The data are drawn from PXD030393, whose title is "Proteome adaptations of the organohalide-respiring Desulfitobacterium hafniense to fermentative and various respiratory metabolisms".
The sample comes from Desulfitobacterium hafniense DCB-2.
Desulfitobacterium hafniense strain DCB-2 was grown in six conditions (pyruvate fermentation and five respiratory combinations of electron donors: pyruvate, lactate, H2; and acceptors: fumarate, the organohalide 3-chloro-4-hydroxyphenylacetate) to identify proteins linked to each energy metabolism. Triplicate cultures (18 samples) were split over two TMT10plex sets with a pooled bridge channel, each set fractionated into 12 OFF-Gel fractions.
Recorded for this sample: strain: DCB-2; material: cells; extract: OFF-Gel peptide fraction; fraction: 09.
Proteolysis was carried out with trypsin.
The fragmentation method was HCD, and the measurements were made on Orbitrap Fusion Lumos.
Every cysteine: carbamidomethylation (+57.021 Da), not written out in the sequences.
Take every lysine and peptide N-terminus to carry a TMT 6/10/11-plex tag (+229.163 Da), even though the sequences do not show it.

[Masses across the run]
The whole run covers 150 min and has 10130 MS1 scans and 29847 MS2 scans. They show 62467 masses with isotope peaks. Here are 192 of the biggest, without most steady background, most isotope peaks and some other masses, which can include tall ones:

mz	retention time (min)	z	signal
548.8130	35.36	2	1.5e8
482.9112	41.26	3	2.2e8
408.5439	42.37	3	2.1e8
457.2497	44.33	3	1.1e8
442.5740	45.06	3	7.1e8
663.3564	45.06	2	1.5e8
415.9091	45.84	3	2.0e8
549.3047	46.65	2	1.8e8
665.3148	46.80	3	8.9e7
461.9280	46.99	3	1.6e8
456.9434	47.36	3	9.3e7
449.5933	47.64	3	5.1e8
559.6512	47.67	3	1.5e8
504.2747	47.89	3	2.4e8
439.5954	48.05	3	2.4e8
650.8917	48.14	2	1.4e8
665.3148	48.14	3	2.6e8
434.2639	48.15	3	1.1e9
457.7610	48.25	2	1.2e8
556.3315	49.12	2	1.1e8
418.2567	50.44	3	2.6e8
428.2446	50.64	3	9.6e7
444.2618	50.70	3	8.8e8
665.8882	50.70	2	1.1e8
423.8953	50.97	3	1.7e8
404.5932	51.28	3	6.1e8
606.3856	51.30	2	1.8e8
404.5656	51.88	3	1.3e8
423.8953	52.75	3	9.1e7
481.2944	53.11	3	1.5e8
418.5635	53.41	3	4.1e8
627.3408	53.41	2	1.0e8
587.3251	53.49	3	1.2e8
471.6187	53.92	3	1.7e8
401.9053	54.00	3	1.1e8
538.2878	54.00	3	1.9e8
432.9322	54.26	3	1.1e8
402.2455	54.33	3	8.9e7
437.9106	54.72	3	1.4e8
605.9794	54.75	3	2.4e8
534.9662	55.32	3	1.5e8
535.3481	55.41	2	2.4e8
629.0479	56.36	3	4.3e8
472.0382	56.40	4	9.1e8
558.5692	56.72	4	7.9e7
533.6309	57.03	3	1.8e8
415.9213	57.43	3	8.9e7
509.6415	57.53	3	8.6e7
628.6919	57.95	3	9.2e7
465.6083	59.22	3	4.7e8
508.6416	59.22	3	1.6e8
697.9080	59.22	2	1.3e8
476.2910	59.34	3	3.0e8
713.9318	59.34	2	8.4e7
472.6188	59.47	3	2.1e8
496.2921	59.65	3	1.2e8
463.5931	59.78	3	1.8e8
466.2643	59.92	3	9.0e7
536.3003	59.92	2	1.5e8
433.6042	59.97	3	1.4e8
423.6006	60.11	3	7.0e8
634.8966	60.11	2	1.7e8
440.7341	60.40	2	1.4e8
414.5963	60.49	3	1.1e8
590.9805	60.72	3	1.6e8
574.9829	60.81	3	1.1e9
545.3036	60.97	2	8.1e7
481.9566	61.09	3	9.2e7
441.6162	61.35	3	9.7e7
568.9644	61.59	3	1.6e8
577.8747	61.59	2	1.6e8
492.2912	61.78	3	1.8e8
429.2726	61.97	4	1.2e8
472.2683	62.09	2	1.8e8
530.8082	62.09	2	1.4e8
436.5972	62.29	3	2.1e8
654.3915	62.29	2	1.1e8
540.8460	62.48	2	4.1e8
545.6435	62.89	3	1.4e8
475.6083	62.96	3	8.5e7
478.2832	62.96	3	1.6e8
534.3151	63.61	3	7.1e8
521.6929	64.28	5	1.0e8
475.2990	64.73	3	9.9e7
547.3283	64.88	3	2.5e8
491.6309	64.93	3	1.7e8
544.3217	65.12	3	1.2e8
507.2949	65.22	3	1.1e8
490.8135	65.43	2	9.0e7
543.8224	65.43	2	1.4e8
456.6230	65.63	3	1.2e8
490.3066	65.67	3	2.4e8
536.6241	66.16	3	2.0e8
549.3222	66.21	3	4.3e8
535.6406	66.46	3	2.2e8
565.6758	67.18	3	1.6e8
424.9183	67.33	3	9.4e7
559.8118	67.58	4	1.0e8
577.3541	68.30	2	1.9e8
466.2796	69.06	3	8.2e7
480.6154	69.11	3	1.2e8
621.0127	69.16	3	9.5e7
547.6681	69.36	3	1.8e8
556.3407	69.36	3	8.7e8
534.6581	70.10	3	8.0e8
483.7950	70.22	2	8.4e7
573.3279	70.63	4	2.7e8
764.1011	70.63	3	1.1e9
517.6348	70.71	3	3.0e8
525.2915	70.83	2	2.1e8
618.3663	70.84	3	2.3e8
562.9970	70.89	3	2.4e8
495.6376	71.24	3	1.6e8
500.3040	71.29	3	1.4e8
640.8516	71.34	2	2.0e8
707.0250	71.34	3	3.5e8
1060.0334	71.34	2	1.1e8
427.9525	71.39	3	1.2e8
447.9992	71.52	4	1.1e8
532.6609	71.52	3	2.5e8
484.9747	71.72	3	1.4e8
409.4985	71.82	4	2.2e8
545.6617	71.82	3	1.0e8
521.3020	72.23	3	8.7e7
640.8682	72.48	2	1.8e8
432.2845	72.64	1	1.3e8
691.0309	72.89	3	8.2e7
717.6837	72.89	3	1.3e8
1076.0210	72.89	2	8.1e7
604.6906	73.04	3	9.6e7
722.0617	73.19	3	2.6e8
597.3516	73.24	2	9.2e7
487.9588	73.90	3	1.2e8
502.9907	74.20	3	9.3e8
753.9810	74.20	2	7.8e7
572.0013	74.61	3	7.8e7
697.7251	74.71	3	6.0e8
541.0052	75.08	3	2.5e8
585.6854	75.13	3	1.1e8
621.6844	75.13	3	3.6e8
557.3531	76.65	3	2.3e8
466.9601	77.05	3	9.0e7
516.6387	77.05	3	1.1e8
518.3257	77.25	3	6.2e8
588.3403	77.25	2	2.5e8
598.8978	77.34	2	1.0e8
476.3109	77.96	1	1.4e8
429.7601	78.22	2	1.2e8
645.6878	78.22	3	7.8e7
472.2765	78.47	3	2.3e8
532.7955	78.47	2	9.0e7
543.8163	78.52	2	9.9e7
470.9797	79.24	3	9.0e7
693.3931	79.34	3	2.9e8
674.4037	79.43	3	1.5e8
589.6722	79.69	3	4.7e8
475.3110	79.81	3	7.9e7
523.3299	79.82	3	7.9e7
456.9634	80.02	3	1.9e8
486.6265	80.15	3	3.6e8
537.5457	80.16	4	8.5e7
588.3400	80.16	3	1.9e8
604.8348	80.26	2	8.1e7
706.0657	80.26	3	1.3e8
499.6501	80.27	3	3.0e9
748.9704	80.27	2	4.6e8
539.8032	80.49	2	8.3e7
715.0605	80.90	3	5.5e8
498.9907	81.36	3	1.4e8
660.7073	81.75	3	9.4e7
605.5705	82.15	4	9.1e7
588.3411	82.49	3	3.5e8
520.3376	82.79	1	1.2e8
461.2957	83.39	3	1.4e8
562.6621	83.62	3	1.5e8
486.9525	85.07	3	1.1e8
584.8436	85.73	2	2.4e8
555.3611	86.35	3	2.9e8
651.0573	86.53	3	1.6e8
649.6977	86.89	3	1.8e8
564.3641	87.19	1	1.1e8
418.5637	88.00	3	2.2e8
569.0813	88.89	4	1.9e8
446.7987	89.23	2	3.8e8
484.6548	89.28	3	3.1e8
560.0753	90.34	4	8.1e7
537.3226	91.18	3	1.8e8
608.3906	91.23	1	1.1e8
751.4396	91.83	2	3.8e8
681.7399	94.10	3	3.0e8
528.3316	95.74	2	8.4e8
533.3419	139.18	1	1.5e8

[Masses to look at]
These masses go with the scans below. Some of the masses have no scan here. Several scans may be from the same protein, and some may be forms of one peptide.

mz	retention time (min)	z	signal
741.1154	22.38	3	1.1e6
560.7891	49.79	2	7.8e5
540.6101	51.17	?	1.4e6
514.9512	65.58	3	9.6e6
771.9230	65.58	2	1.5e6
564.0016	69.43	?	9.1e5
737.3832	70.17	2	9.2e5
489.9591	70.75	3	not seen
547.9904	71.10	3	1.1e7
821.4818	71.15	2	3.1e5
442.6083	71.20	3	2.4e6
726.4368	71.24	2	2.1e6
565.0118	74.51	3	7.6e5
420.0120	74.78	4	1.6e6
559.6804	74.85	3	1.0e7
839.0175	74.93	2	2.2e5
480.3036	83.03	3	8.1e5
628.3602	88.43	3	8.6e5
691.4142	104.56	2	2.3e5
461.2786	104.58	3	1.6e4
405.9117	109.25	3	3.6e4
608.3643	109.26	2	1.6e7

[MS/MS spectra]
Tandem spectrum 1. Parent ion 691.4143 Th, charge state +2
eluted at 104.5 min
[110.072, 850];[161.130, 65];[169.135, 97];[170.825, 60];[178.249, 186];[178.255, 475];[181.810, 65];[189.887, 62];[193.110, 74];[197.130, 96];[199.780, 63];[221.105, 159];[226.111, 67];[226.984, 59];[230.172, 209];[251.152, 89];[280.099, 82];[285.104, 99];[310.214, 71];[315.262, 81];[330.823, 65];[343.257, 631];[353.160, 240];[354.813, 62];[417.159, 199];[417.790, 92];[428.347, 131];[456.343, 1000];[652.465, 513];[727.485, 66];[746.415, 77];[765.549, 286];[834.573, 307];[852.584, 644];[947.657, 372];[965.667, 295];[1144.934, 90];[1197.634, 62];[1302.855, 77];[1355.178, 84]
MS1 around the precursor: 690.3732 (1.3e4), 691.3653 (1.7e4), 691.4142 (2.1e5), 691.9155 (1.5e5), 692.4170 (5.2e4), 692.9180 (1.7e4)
Assigned peaks:
imm H	110.072
internal PV-CO	169.135
internal PV	197.130
tag ion	230.172
internal IH	251.152
y2	280.099
internal HM(ox)	285.104
internal IPV	310.214
a1	315.262
b1	343.257
y3-CH4SO	353.160
y3	417.159
a2	428.347
b2	456.343
b4	652.465
b5	765.549
b6-H2O	834.573
b6	852.584
b7-H2O	947.657
b7	965.667
Potential peptides:
#1 LIPVLSIHM(ox)N | 99%
From: Cardiolipin synthase (Dhaf_1291, B8G229)

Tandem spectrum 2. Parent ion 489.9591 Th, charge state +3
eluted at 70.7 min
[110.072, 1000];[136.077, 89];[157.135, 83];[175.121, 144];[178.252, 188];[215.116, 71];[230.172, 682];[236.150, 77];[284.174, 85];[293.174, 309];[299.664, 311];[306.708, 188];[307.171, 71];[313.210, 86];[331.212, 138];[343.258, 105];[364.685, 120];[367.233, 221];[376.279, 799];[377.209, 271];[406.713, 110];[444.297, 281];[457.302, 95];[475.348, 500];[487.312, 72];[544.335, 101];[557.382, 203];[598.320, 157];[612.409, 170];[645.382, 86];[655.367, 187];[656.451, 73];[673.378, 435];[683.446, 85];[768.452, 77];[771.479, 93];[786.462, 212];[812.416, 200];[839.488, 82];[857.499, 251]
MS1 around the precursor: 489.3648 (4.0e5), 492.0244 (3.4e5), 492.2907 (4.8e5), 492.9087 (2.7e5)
Assigned peaks:
imm H	110.072
y1	175.121
y2-NH3	215.116
tag ion	230.172
b3^2	299.664
y3	331.212
b5^2	406.713
y4	444.297
y5	557.382
b3	598.320
y6	656.451
y7	771.479
b5	812.416
Potential peptides:
#1 H(ox)SQVDVIIVGR | 25%
From: Exodeoxyribonuclease 7 large subunit (xseA, B8FQ50), if the peptide is right

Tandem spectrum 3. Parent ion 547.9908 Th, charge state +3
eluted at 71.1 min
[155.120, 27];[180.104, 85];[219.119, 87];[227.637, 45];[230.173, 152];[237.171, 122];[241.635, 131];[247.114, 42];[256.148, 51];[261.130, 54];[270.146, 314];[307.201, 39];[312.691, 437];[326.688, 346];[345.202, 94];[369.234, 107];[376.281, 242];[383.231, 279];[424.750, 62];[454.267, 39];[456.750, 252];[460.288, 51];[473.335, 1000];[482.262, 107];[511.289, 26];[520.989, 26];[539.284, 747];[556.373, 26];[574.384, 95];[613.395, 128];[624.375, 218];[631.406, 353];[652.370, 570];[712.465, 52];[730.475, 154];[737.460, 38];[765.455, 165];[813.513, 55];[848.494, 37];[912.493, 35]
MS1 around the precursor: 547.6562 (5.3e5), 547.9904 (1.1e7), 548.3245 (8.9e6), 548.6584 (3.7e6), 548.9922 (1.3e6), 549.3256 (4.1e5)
Assigned peaks:
internal M(ox)V-CO	219.119
tag ion	230.173
y2^2	237.171
b2^2	241.635
internal M(ox)V	247.114
internal IM(ox)	261.130
b3^2	270.146
y4-H2O^2	307.201
b4^2	326.688
b1	345.202
y1	376.281
b5^2	383.231
a2	454.267
b6^2	456.750
y2	473.335
b2	482.262
a3	511.289
b3	539.284
y3-H2O	556.373
y3	574.384
y4-H2O	613.395
a4	624.375
y4	631.406
b4	652.370
y5-H2O	712.465
y5	730.475
a5	737.460
b5	765.455
y6-CH4SO	813.513
b6-CH4SO	848.494
b6	912.493
Potential peptides:
#1 DHGIIM(ox)VGTPK | 99%
From: Nuclease SbcCD subunit D (sbcD, B8FW37)

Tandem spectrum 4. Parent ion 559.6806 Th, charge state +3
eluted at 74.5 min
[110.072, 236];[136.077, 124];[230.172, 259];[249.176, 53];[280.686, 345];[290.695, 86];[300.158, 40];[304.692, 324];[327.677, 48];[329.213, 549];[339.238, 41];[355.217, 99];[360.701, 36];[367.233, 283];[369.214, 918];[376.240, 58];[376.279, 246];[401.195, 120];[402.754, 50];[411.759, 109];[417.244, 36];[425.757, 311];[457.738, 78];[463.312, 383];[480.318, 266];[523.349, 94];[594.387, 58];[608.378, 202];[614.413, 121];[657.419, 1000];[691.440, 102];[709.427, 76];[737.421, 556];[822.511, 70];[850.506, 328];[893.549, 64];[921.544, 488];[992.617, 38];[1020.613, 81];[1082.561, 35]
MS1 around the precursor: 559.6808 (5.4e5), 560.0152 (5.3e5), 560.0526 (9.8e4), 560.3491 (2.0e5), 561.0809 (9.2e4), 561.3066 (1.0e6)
Assigned peaks:
imm H	110.072
tag ion	230.172
y3^2	280.686
b3^2	304.692
y4^2	329.213
a1	339.238
b4-NH3^2	360.701
b1	367.233
b4^2	369.214
y1	376.279
b5-NH3^2	417.244
b5^2	425.757
y2	463.312
b2	480.318
b3	608.378
y4	657.419
a4	709.427
b4	737.421
a5	822.511
b5	850.506
a6	893.549
b6	921.544
a7	992.617
b7	1020.613
Potential peptides:
#1 HLQELAVPPSK | 99%
From: non-specific serine/threonine protein kinase (Dhaf_3844, B8FS72)

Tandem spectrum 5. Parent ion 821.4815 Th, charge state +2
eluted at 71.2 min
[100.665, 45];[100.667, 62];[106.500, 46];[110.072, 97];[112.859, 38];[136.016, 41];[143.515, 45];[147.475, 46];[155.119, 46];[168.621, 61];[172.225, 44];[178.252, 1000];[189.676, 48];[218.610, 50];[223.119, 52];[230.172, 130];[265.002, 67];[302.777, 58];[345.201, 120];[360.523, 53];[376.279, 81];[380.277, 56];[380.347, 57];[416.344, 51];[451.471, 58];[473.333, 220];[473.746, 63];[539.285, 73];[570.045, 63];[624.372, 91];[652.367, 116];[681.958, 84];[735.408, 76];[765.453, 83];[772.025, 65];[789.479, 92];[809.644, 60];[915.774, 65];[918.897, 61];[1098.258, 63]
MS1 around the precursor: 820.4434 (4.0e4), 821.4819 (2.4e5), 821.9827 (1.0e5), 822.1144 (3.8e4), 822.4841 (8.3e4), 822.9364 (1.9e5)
The same neutral mass as scan 3, in a different charge state and at about the same time. Recurring here: that scan's b1, b3, b4, b5, y1 and y2.
Assigned peaks:
imm H	110.072
tag ion	230.172
b1	345.201
y1	376.279
y2	473.333
b3	539.285
a4	624.372
b4	652.367
b5	765.453
parent-CH4SO^2	789.479
Potential peptides:
#1 DHGIIM(ox)VGTPK | 99%
From: Nuclease SbcCD subunit D (sbcD, B8FW37)

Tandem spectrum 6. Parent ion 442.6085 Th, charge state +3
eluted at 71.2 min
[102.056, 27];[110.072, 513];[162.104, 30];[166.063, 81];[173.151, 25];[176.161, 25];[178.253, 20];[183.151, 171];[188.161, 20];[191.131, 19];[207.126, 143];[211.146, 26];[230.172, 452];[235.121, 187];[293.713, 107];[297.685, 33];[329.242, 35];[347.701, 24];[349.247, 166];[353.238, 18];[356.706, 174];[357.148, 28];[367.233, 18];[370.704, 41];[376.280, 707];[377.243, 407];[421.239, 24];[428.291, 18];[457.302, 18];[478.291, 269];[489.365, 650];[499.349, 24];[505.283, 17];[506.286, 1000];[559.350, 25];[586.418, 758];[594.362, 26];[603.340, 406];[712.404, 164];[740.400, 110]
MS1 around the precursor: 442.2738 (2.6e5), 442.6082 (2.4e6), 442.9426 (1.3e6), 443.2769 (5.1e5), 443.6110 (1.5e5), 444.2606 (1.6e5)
Assigned peaks:
imm E	102.056
imm H	110.072
internal PL-CO	183.151
internal PH-CO	207.126
internal PL	211.146
tag ion	230.172
internal PH	235.121
y3^2	293.713
a1	349.247
b4^2	370.704
y1	376.280
b1	377.243
a2	478.291
y2	489.365
b2	506.286
y3	586.418
b3	603.340
a4	712.404
b4	740.400
Potential peptides:
#1 FEPHPLK | 99%
From: Riboflavin biosynthesis protein (Dhaf_3672, B8FR02)

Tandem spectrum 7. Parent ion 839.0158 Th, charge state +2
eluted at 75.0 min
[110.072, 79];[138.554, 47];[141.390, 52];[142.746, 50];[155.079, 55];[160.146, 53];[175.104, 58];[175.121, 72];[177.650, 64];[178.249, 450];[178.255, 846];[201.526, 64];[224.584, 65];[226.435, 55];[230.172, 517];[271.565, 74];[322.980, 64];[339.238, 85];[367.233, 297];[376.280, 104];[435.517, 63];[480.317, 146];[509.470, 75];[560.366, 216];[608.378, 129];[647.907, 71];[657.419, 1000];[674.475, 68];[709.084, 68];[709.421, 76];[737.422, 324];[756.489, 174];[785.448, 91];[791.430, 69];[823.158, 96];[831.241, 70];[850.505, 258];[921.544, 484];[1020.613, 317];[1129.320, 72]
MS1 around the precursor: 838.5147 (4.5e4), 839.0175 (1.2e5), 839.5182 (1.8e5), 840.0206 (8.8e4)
Same neutral mass as scan 4, at another charge. Recurring here: scan 4's b2, b3, b4, b5, b6, b7, y1 and y4.
Assigned peaks:
imm H	110.072
tag ion	230.172
a1	339.238
b1	367.233
y1	376.280
b2	480.317
y3	560.366
b3	608.378
y4	657.419
a4	709.421
b4	737.422
y5	756.489
b5	850.505
b6	921.544
b7	1020.613
Potential peptides:
#1 HLQELAVPPSK | 99%
From: non-specific serine/threonine protein kinase (Dhaf_3844, B8FS72)

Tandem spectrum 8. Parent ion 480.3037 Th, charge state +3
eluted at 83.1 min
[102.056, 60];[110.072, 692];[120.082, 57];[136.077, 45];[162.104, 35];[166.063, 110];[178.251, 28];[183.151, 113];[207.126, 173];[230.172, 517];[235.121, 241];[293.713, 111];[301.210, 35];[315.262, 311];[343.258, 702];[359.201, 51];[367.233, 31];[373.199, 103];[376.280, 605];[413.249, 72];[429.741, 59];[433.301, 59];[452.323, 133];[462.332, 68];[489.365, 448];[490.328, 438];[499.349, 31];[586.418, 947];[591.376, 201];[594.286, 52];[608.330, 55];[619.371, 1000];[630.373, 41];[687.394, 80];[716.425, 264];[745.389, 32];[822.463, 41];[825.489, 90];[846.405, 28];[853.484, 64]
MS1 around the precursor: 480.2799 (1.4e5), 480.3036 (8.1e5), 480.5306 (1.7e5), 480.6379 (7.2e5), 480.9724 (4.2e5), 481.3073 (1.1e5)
Relative to scan 6, this peptide measures about 113.09 Da heavier. Recurring here: that scan's y1, y2, y3 and y3^2. Moved by the same mass: that scan's b1 to 490.328 (b2 here), b2 to 619.371 (b3 here), b3 to 716.425 (b4 here), b4 to 853.484 (b5 here).
Assigned peaks:
imm E	102.056
imm H	110.072
imm F	120.082
internal PH-CO	207.126
tag ion	230.172
internal PH	235.121
y3^2	293.713
a1	315.262
b1	343.258
y1	376.280
a2	462.332
y2	489.365
b2	490.328
y3	586.418
a3	591.376
b3	619.371
b4	716.425
a5	825.489
b5	853.484
Potential peptides:
#1 LFEPHPLK | 99%
From: Riboflavin biosynthesis protein (Dhaf_3672, B8FR02)

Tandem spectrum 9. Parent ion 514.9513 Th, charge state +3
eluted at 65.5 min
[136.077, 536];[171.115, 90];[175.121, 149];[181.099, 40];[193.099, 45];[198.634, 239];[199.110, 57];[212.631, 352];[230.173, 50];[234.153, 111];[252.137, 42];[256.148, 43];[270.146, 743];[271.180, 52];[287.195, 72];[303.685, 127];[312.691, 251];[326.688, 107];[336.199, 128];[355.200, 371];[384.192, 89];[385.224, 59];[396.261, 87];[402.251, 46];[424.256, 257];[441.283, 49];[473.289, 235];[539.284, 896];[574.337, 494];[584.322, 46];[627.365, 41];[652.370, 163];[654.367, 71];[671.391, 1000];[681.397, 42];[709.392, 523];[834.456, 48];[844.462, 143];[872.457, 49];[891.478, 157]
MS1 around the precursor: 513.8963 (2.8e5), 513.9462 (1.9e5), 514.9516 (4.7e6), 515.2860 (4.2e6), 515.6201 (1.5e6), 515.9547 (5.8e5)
Assigned peaks:
imm Y	136.077
internal LG	171.115
y1	175.121
internal PT-H2O	181.099
internal PT	199.110
b2^2	212.631
tag ion	230.173
b3^2	270.146
y2-NH3	271.180
b1	287.195
b4^2	326.688
y6^2	336.199
b5^2	355.200
internal PTAN	384.192
y3-NH3	385.224
a2	396.261
y3	402.251
b2	424.256
y4	473.289
b3	539.284
y5	574.337
b4	652.370
y6-NH3	654.367
y6	671.391
a5	681.397
b5	709.392
y7	834.456
a6	844.462
b6	872.457
y8	891.478
Potential peptides:
#1 GHDLGYPTANLR | 99%
From: Riboflavin biosynthesis protein (Dhaf_3672, B8FR02)

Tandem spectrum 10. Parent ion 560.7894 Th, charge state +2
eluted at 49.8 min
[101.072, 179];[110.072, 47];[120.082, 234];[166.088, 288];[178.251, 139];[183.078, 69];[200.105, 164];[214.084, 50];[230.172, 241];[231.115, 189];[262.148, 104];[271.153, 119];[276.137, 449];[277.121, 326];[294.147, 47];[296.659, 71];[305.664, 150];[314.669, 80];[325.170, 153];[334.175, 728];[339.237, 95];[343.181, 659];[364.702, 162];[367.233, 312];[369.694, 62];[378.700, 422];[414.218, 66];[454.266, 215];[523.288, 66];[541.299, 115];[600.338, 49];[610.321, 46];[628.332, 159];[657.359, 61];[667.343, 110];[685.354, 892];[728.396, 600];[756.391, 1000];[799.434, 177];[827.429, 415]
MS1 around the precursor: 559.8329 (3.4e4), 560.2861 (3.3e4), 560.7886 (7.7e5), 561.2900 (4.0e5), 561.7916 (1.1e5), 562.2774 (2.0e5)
Assigned peaks:
imm Q	101.072
imm H	110.072
imm F	120.082
y1	166.088
internal AQ	200.105
tag ion	230.172
y2-H2O	276.137
y2-NH3	277.121
y2	294.147
b4-H2O^2	305.664
b4^2	314.669
b5-H2O^2	334.175
a1	339.237
b5^2	343.181
b1	367.233
b6-H2O^2	369.694
b6^2	378.700
b7^2	414.218
b2	454.266
b3-H2O	523.288
b3	541.299
a4	600.338
b4-H2O	610.321
b4	628.332
a5	657.359
b5-H2O	667.343
b5	685.354
a6	728.396
b6	756.391
a7	799.434
b7	827.429
Potential peptides:
#1 HSSSGAAQF | 99%
From: Aspartate carbamoyltransferase catalytic subunit (pyrB, B8FT13)

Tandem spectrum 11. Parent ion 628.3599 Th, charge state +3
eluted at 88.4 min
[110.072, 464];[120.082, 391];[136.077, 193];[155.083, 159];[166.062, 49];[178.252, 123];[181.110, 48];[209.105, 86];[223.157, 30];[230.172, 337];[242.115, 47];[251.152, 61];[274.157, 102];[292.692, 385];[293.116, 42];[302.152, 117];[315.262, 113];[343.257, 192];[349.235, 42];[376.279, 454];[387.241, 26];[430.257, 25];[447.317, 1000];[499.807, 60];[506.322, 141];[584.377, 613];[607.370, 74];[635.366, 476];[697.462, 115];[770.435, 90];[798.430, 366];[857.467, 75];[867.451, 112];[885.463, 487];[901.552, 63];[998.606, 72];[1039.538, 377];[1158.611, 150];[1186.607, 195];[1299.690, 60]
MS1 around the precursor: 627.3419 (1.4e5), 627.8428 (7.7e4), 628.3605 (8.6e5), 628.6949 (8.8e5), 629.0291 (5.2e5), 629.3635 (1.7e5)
Assigned peaks:
imm H	110.072
imm F	120.082
imm Y	136.077
internal PG	155.083
internal HA-CO	181.110
internal HA	209.105
internal IH-CO	223.157
tag ion	230.172
internal SPG	242.115
internal IH	251.152
y3^2	292.692
internal YE	293.116
internal PGF	302.152
a1	315.262
b1	343.257
y4^2	349.235
y1	376.279
y2	447.317
y7^2	499.807
b2	506.322
y3	584.377
a3	607.370
b3	635.366
y4	697.462
a4	770.435
b4	798.430
a5	857.467
b5-H2O	867.451
b5	885.463
y6	901.552
y7	998.606
b7	1039.538
a8	1158.611
b8	1186.607
b9	1299.690
Potential peptides:
#1 IYEYSPGFIHAK | 99%
From: Cardiolipin synthase (Dhaf_1291, B8G229)

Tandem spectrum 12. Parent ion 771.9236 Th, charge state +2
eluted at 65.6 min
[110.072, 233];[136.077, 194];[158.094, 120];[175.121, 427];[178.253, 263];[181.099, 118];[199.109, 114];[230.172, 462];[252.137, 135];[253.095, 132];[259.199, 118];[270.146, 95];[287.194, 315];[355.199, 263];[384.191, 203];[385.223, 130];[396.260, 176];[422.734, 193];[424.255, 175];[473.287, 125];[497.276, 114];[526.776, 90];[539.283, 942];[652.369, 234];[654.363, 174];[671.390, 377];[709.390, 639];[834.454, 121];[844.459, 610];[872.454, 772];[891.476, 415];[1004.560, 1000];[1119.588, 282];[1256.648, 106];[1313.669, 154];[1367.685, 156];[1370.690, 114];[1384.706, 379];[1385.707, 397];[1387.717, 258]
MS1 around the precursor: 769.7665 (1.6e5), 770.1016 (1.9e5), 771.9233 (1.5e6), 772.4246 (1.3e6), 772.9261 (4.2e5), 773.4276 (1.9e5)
The same neutral mass as scan 9, in a different charge state and at about the same time. Recurring here: that scan's b4, b5, b6, y1, y4, y6, y7 and y8.
Assigned peaks:
imm H	110.072
imm Y	136.077
y1-NH3	158.094
y1	175.121
internal PT-H2O	181.099
internal PT	199.109
tag ion	230.172
internal PTA-H2O	252.137
internal HD	253.095
a1	259.199
internal PTA	270.146
b1	287.194
internal PTAN	384.191
y3-NH3	385.223
a2	396.260
b2	424.255
y4	473.287
internal PTANL	497.276
b8-H2O^2	526.776
b3	539.283
b4	652.369
y6-NH3	654.363
y6	671.390
b5	709.390
y7	834.454
a6	844.459
b6	872.454
y8	891.476
y9	1004.560
y10	1119.588
y11	1256.648
Potential peptides:
#1 GHDLGYPTANLR | 99%
From: Riboflavin biosynthesis protein (Dhaf_3672, B8FR02)

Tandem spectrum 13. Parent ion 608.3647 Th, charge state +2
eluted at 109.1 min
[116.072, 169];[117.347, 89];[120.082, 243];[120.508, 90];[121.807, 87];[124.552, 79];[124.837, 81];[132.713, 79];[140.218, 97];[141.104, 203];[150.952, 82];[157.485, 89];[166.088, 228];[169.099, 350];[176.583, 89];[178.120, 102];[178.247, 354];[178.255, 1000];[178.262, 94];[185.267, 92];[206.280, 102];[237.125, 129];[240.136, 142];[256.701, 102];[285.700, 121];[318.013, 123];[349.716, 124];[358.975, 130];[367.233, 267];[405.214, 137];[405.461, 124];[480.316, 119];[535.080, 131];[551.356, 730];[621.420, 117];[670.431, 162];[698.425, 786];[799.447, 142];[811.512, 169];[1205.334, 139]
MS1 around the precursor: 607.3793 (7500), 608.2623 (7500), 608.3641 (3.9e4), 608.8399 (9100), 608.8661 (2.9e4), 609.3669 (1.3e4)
Assigned peaks:
imm F	120.082
y1	166.088
y2	237.125
internal PAA	240.136
b4^2	349.716
b1	367.233
y4	405.214
b2	480.316
b3	551.356
a4	670.431
b4	698.425
b5	811.512
Potential peptides:
#1 HLAFIPAAF | 99%
From: LUD domain-containing protein (Dhaf_3261, B8G1M7)

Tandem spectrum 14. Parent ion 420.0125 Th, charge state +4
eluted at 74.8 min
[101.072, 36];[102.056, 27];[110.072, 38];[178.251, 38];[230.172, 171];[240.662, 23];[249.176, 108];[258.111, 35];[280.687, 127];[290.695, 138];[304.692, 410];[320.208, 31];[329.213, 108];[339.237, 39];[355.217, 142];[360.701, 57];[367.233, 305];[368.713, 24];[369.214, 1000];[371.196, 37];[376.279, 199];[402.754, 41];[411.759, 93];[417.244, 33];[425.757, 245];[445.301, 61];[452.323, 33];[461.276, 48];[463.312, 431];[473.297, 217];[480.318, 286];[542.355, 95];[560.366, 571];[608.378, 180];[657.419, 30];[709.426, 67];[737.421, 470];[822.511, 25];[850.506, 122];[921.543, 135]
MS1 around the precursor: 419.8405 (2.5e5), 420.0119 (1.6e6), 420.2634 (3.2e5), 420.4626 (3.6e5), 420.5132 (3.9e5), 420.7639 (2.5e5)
Same neutral mass as scan 4, at another charge and at about the same time. The peaks in common include that scan's b5, b5^2, b6, y1, y2, y3^2, y4 and y4^2.
Assigned peaks:
imm Q	101.072
imm E	102.056
imm H	110.072
tag ion	230.172
b2^2	240.662
internal QE	258.111
y3^2	280.687
b3^2	304.692
y4-H2O^2	320.208
y4^2	329.213
a1	339.237
b4-NH3^2	360.701
b1	367.233
b4^2	369.214
internal LQE	371.196
y1	376.279
b5-NH3^2	417.244
b5^2	425.757
y2-H2O	445.301
a2	452.323
b6^2	461.276
y2	463.312
b2	480.318
y3-H2O	542.355
y3	560.366
b3	608.378
y4	657.419
a4	709.426
b4	737.421
a5	822.511
b5	850.506
b6	921.543
Potential peptides:
#1 HLQELAVPPSK | 99%
From: non-specific serine/threonine protein kinase (Dhaf_3844, B8FS72)

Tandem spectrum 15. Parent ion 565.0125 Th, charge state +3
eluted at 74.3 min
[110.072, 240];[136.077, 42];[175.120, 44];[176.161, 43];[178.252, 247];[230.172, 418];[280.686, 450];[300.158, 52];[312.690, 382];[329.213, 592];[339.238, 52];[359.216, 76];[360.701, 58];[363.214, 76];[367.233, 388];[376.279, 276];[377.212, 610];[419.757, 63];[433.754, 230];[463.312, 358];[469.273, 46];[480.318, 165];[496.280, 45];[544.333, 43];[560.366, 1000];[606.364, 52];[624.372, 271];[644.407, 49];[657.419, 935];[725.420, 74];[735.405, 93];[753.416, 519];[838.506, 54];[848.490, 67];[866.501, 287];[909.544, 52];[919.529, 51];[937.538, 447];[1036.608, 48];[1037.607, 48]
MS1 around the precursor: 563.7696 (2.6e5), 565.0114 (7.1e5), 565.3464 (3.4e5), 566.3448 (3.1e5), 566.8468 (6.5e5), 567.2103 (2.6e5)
Assigned peaks: none
Potential peptides: unknown

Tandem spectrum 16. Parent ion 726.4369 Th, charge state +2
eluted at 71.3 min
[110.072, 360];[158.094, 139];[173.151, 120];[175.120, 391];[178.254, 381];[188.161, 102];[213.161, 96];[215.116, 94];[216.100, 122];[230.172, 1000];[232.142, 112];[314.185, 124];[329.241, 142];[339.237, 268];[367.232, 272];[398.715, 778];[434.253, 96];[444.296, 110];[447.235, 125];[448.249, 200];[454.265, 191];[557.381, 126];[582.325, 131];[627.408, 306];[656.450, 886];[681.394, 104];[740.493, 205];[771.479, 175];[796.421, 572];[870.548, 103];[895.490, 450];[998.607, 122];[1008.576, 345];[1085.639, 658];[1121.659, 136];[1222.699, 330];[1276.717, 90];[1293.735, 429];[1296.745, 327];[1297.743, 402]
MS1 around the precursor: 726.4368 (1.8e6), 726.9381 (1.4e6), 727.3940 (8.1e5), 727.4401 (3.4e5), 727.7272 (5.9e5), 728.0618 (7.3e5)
Assigned peaks:
imm H	110.072
y1-NH3	158.094
y1	175.120
internal VI	213.161
y2-NH3	215.116
internal SQ	216.100
tag ion	230.172
y2	232.142
y3-NH3	314.185
a1	339.237
b1	367.232
b5^2	398.715
y4	444.296
b6^2	448.249
b2	454.265
y5	557.381
b3	582.325
y6	656.450
b4	681.394
y7	771.479
b5	796.421
y8	870.548
b6	895.490
y9	998.607
b7	1008.576
y10	1085.639
b8	1121.659
Potential peptides:
#1 HSQVDVIIVGR | 99%
From: Exodeoxyribonuclease 7 large subunit (xseA, B8FQ50)

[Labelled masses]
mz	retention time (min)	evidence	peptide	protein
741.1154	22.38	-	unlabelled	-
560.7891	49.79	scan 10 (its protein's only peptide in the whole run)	HSSSGAAQF	pyrB (rests on one peptide)
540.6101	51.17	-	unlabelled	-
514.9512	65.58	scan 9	GHDLGYPTANLR	Riboflavin biosynthesis protein (B8FR02)
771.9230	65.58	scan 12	GHDLGYPTANLR	Riboflavin biosynthesis protein (B8FR02)
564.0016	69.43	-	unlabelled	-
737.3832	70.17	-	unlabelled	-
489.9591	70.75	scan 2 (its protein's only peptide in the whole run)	H(ox)SQVDVIIVGR (only a guess)	xseA, if the peptide is right (rests on one peptide)
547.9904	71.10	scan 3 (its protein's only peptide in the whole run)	DHGIIM(ox)VGTPK	sbcD (rests on one peptide)
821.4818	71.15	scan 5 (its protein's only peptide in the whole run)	DHGIIM(ox)VGTPK	sbcD (rests on one peptide)
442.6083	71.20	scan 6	FEPHPLK	Riboflavin biosynthesis protein (B8FR02)
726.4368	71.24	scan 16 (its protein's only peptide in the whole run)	HSQVDVIIVGR	xseA (rests on one peptide)
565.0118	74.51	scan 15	unlabelled	-
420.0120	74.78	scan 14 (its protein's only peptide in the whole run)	HLQELAVPPSK	non-specific serine/threonine protein kinase (B8FS72) (rests on one peptide)
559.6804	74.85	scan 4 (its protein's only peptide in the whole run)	HLQELAVPPSK	non-specific serine/threonine protein kinase (B8FS72) (rests on one peptide)
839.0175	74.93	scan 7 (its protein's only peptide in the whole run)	HLQELAVPPSK	non-specific serine/threonine protein kinase (B8FS72) (rests on one peptide)
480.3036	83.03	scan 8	LFEPHPLK	Riboflavin biosynthesis protein (B8FR02)
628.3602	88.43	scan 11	IYEYSPGFIHAK	Cardiolipin synthase (B8G229)
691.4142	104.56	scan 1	LIPVLSIHM(ox)N	Cardiolipin synthase (B8G229)
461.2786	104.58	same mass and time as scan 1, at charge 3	LIPVLSIHM(ox)N	Cardiolipin synthase (B8G229)
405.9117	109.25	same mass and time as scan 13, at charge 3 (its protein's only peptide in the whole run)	HLAFIPAAF	LUD domain-containing protein (B8G1M7) (rests on one peptide)
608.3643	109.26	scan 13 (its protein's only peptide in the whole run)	HLAFIPAAF	LUD domain-containing protein (B8G1M7) (rests on one peptide)

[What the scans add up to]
- Scans 1 and 11: 2 peptides of Cardiolipin synthase (Dhaf_1291, B8G229). These scans cover residues 234-243 and 418-429 of its 509 residues.
- Scans 6, 8, 9 and 12: 3 peptides of Riboflavin biosynthesis protein (Dhaf_3672, B8FR02). These scans cover residues 51-58 and 198-209 of its 318 residues.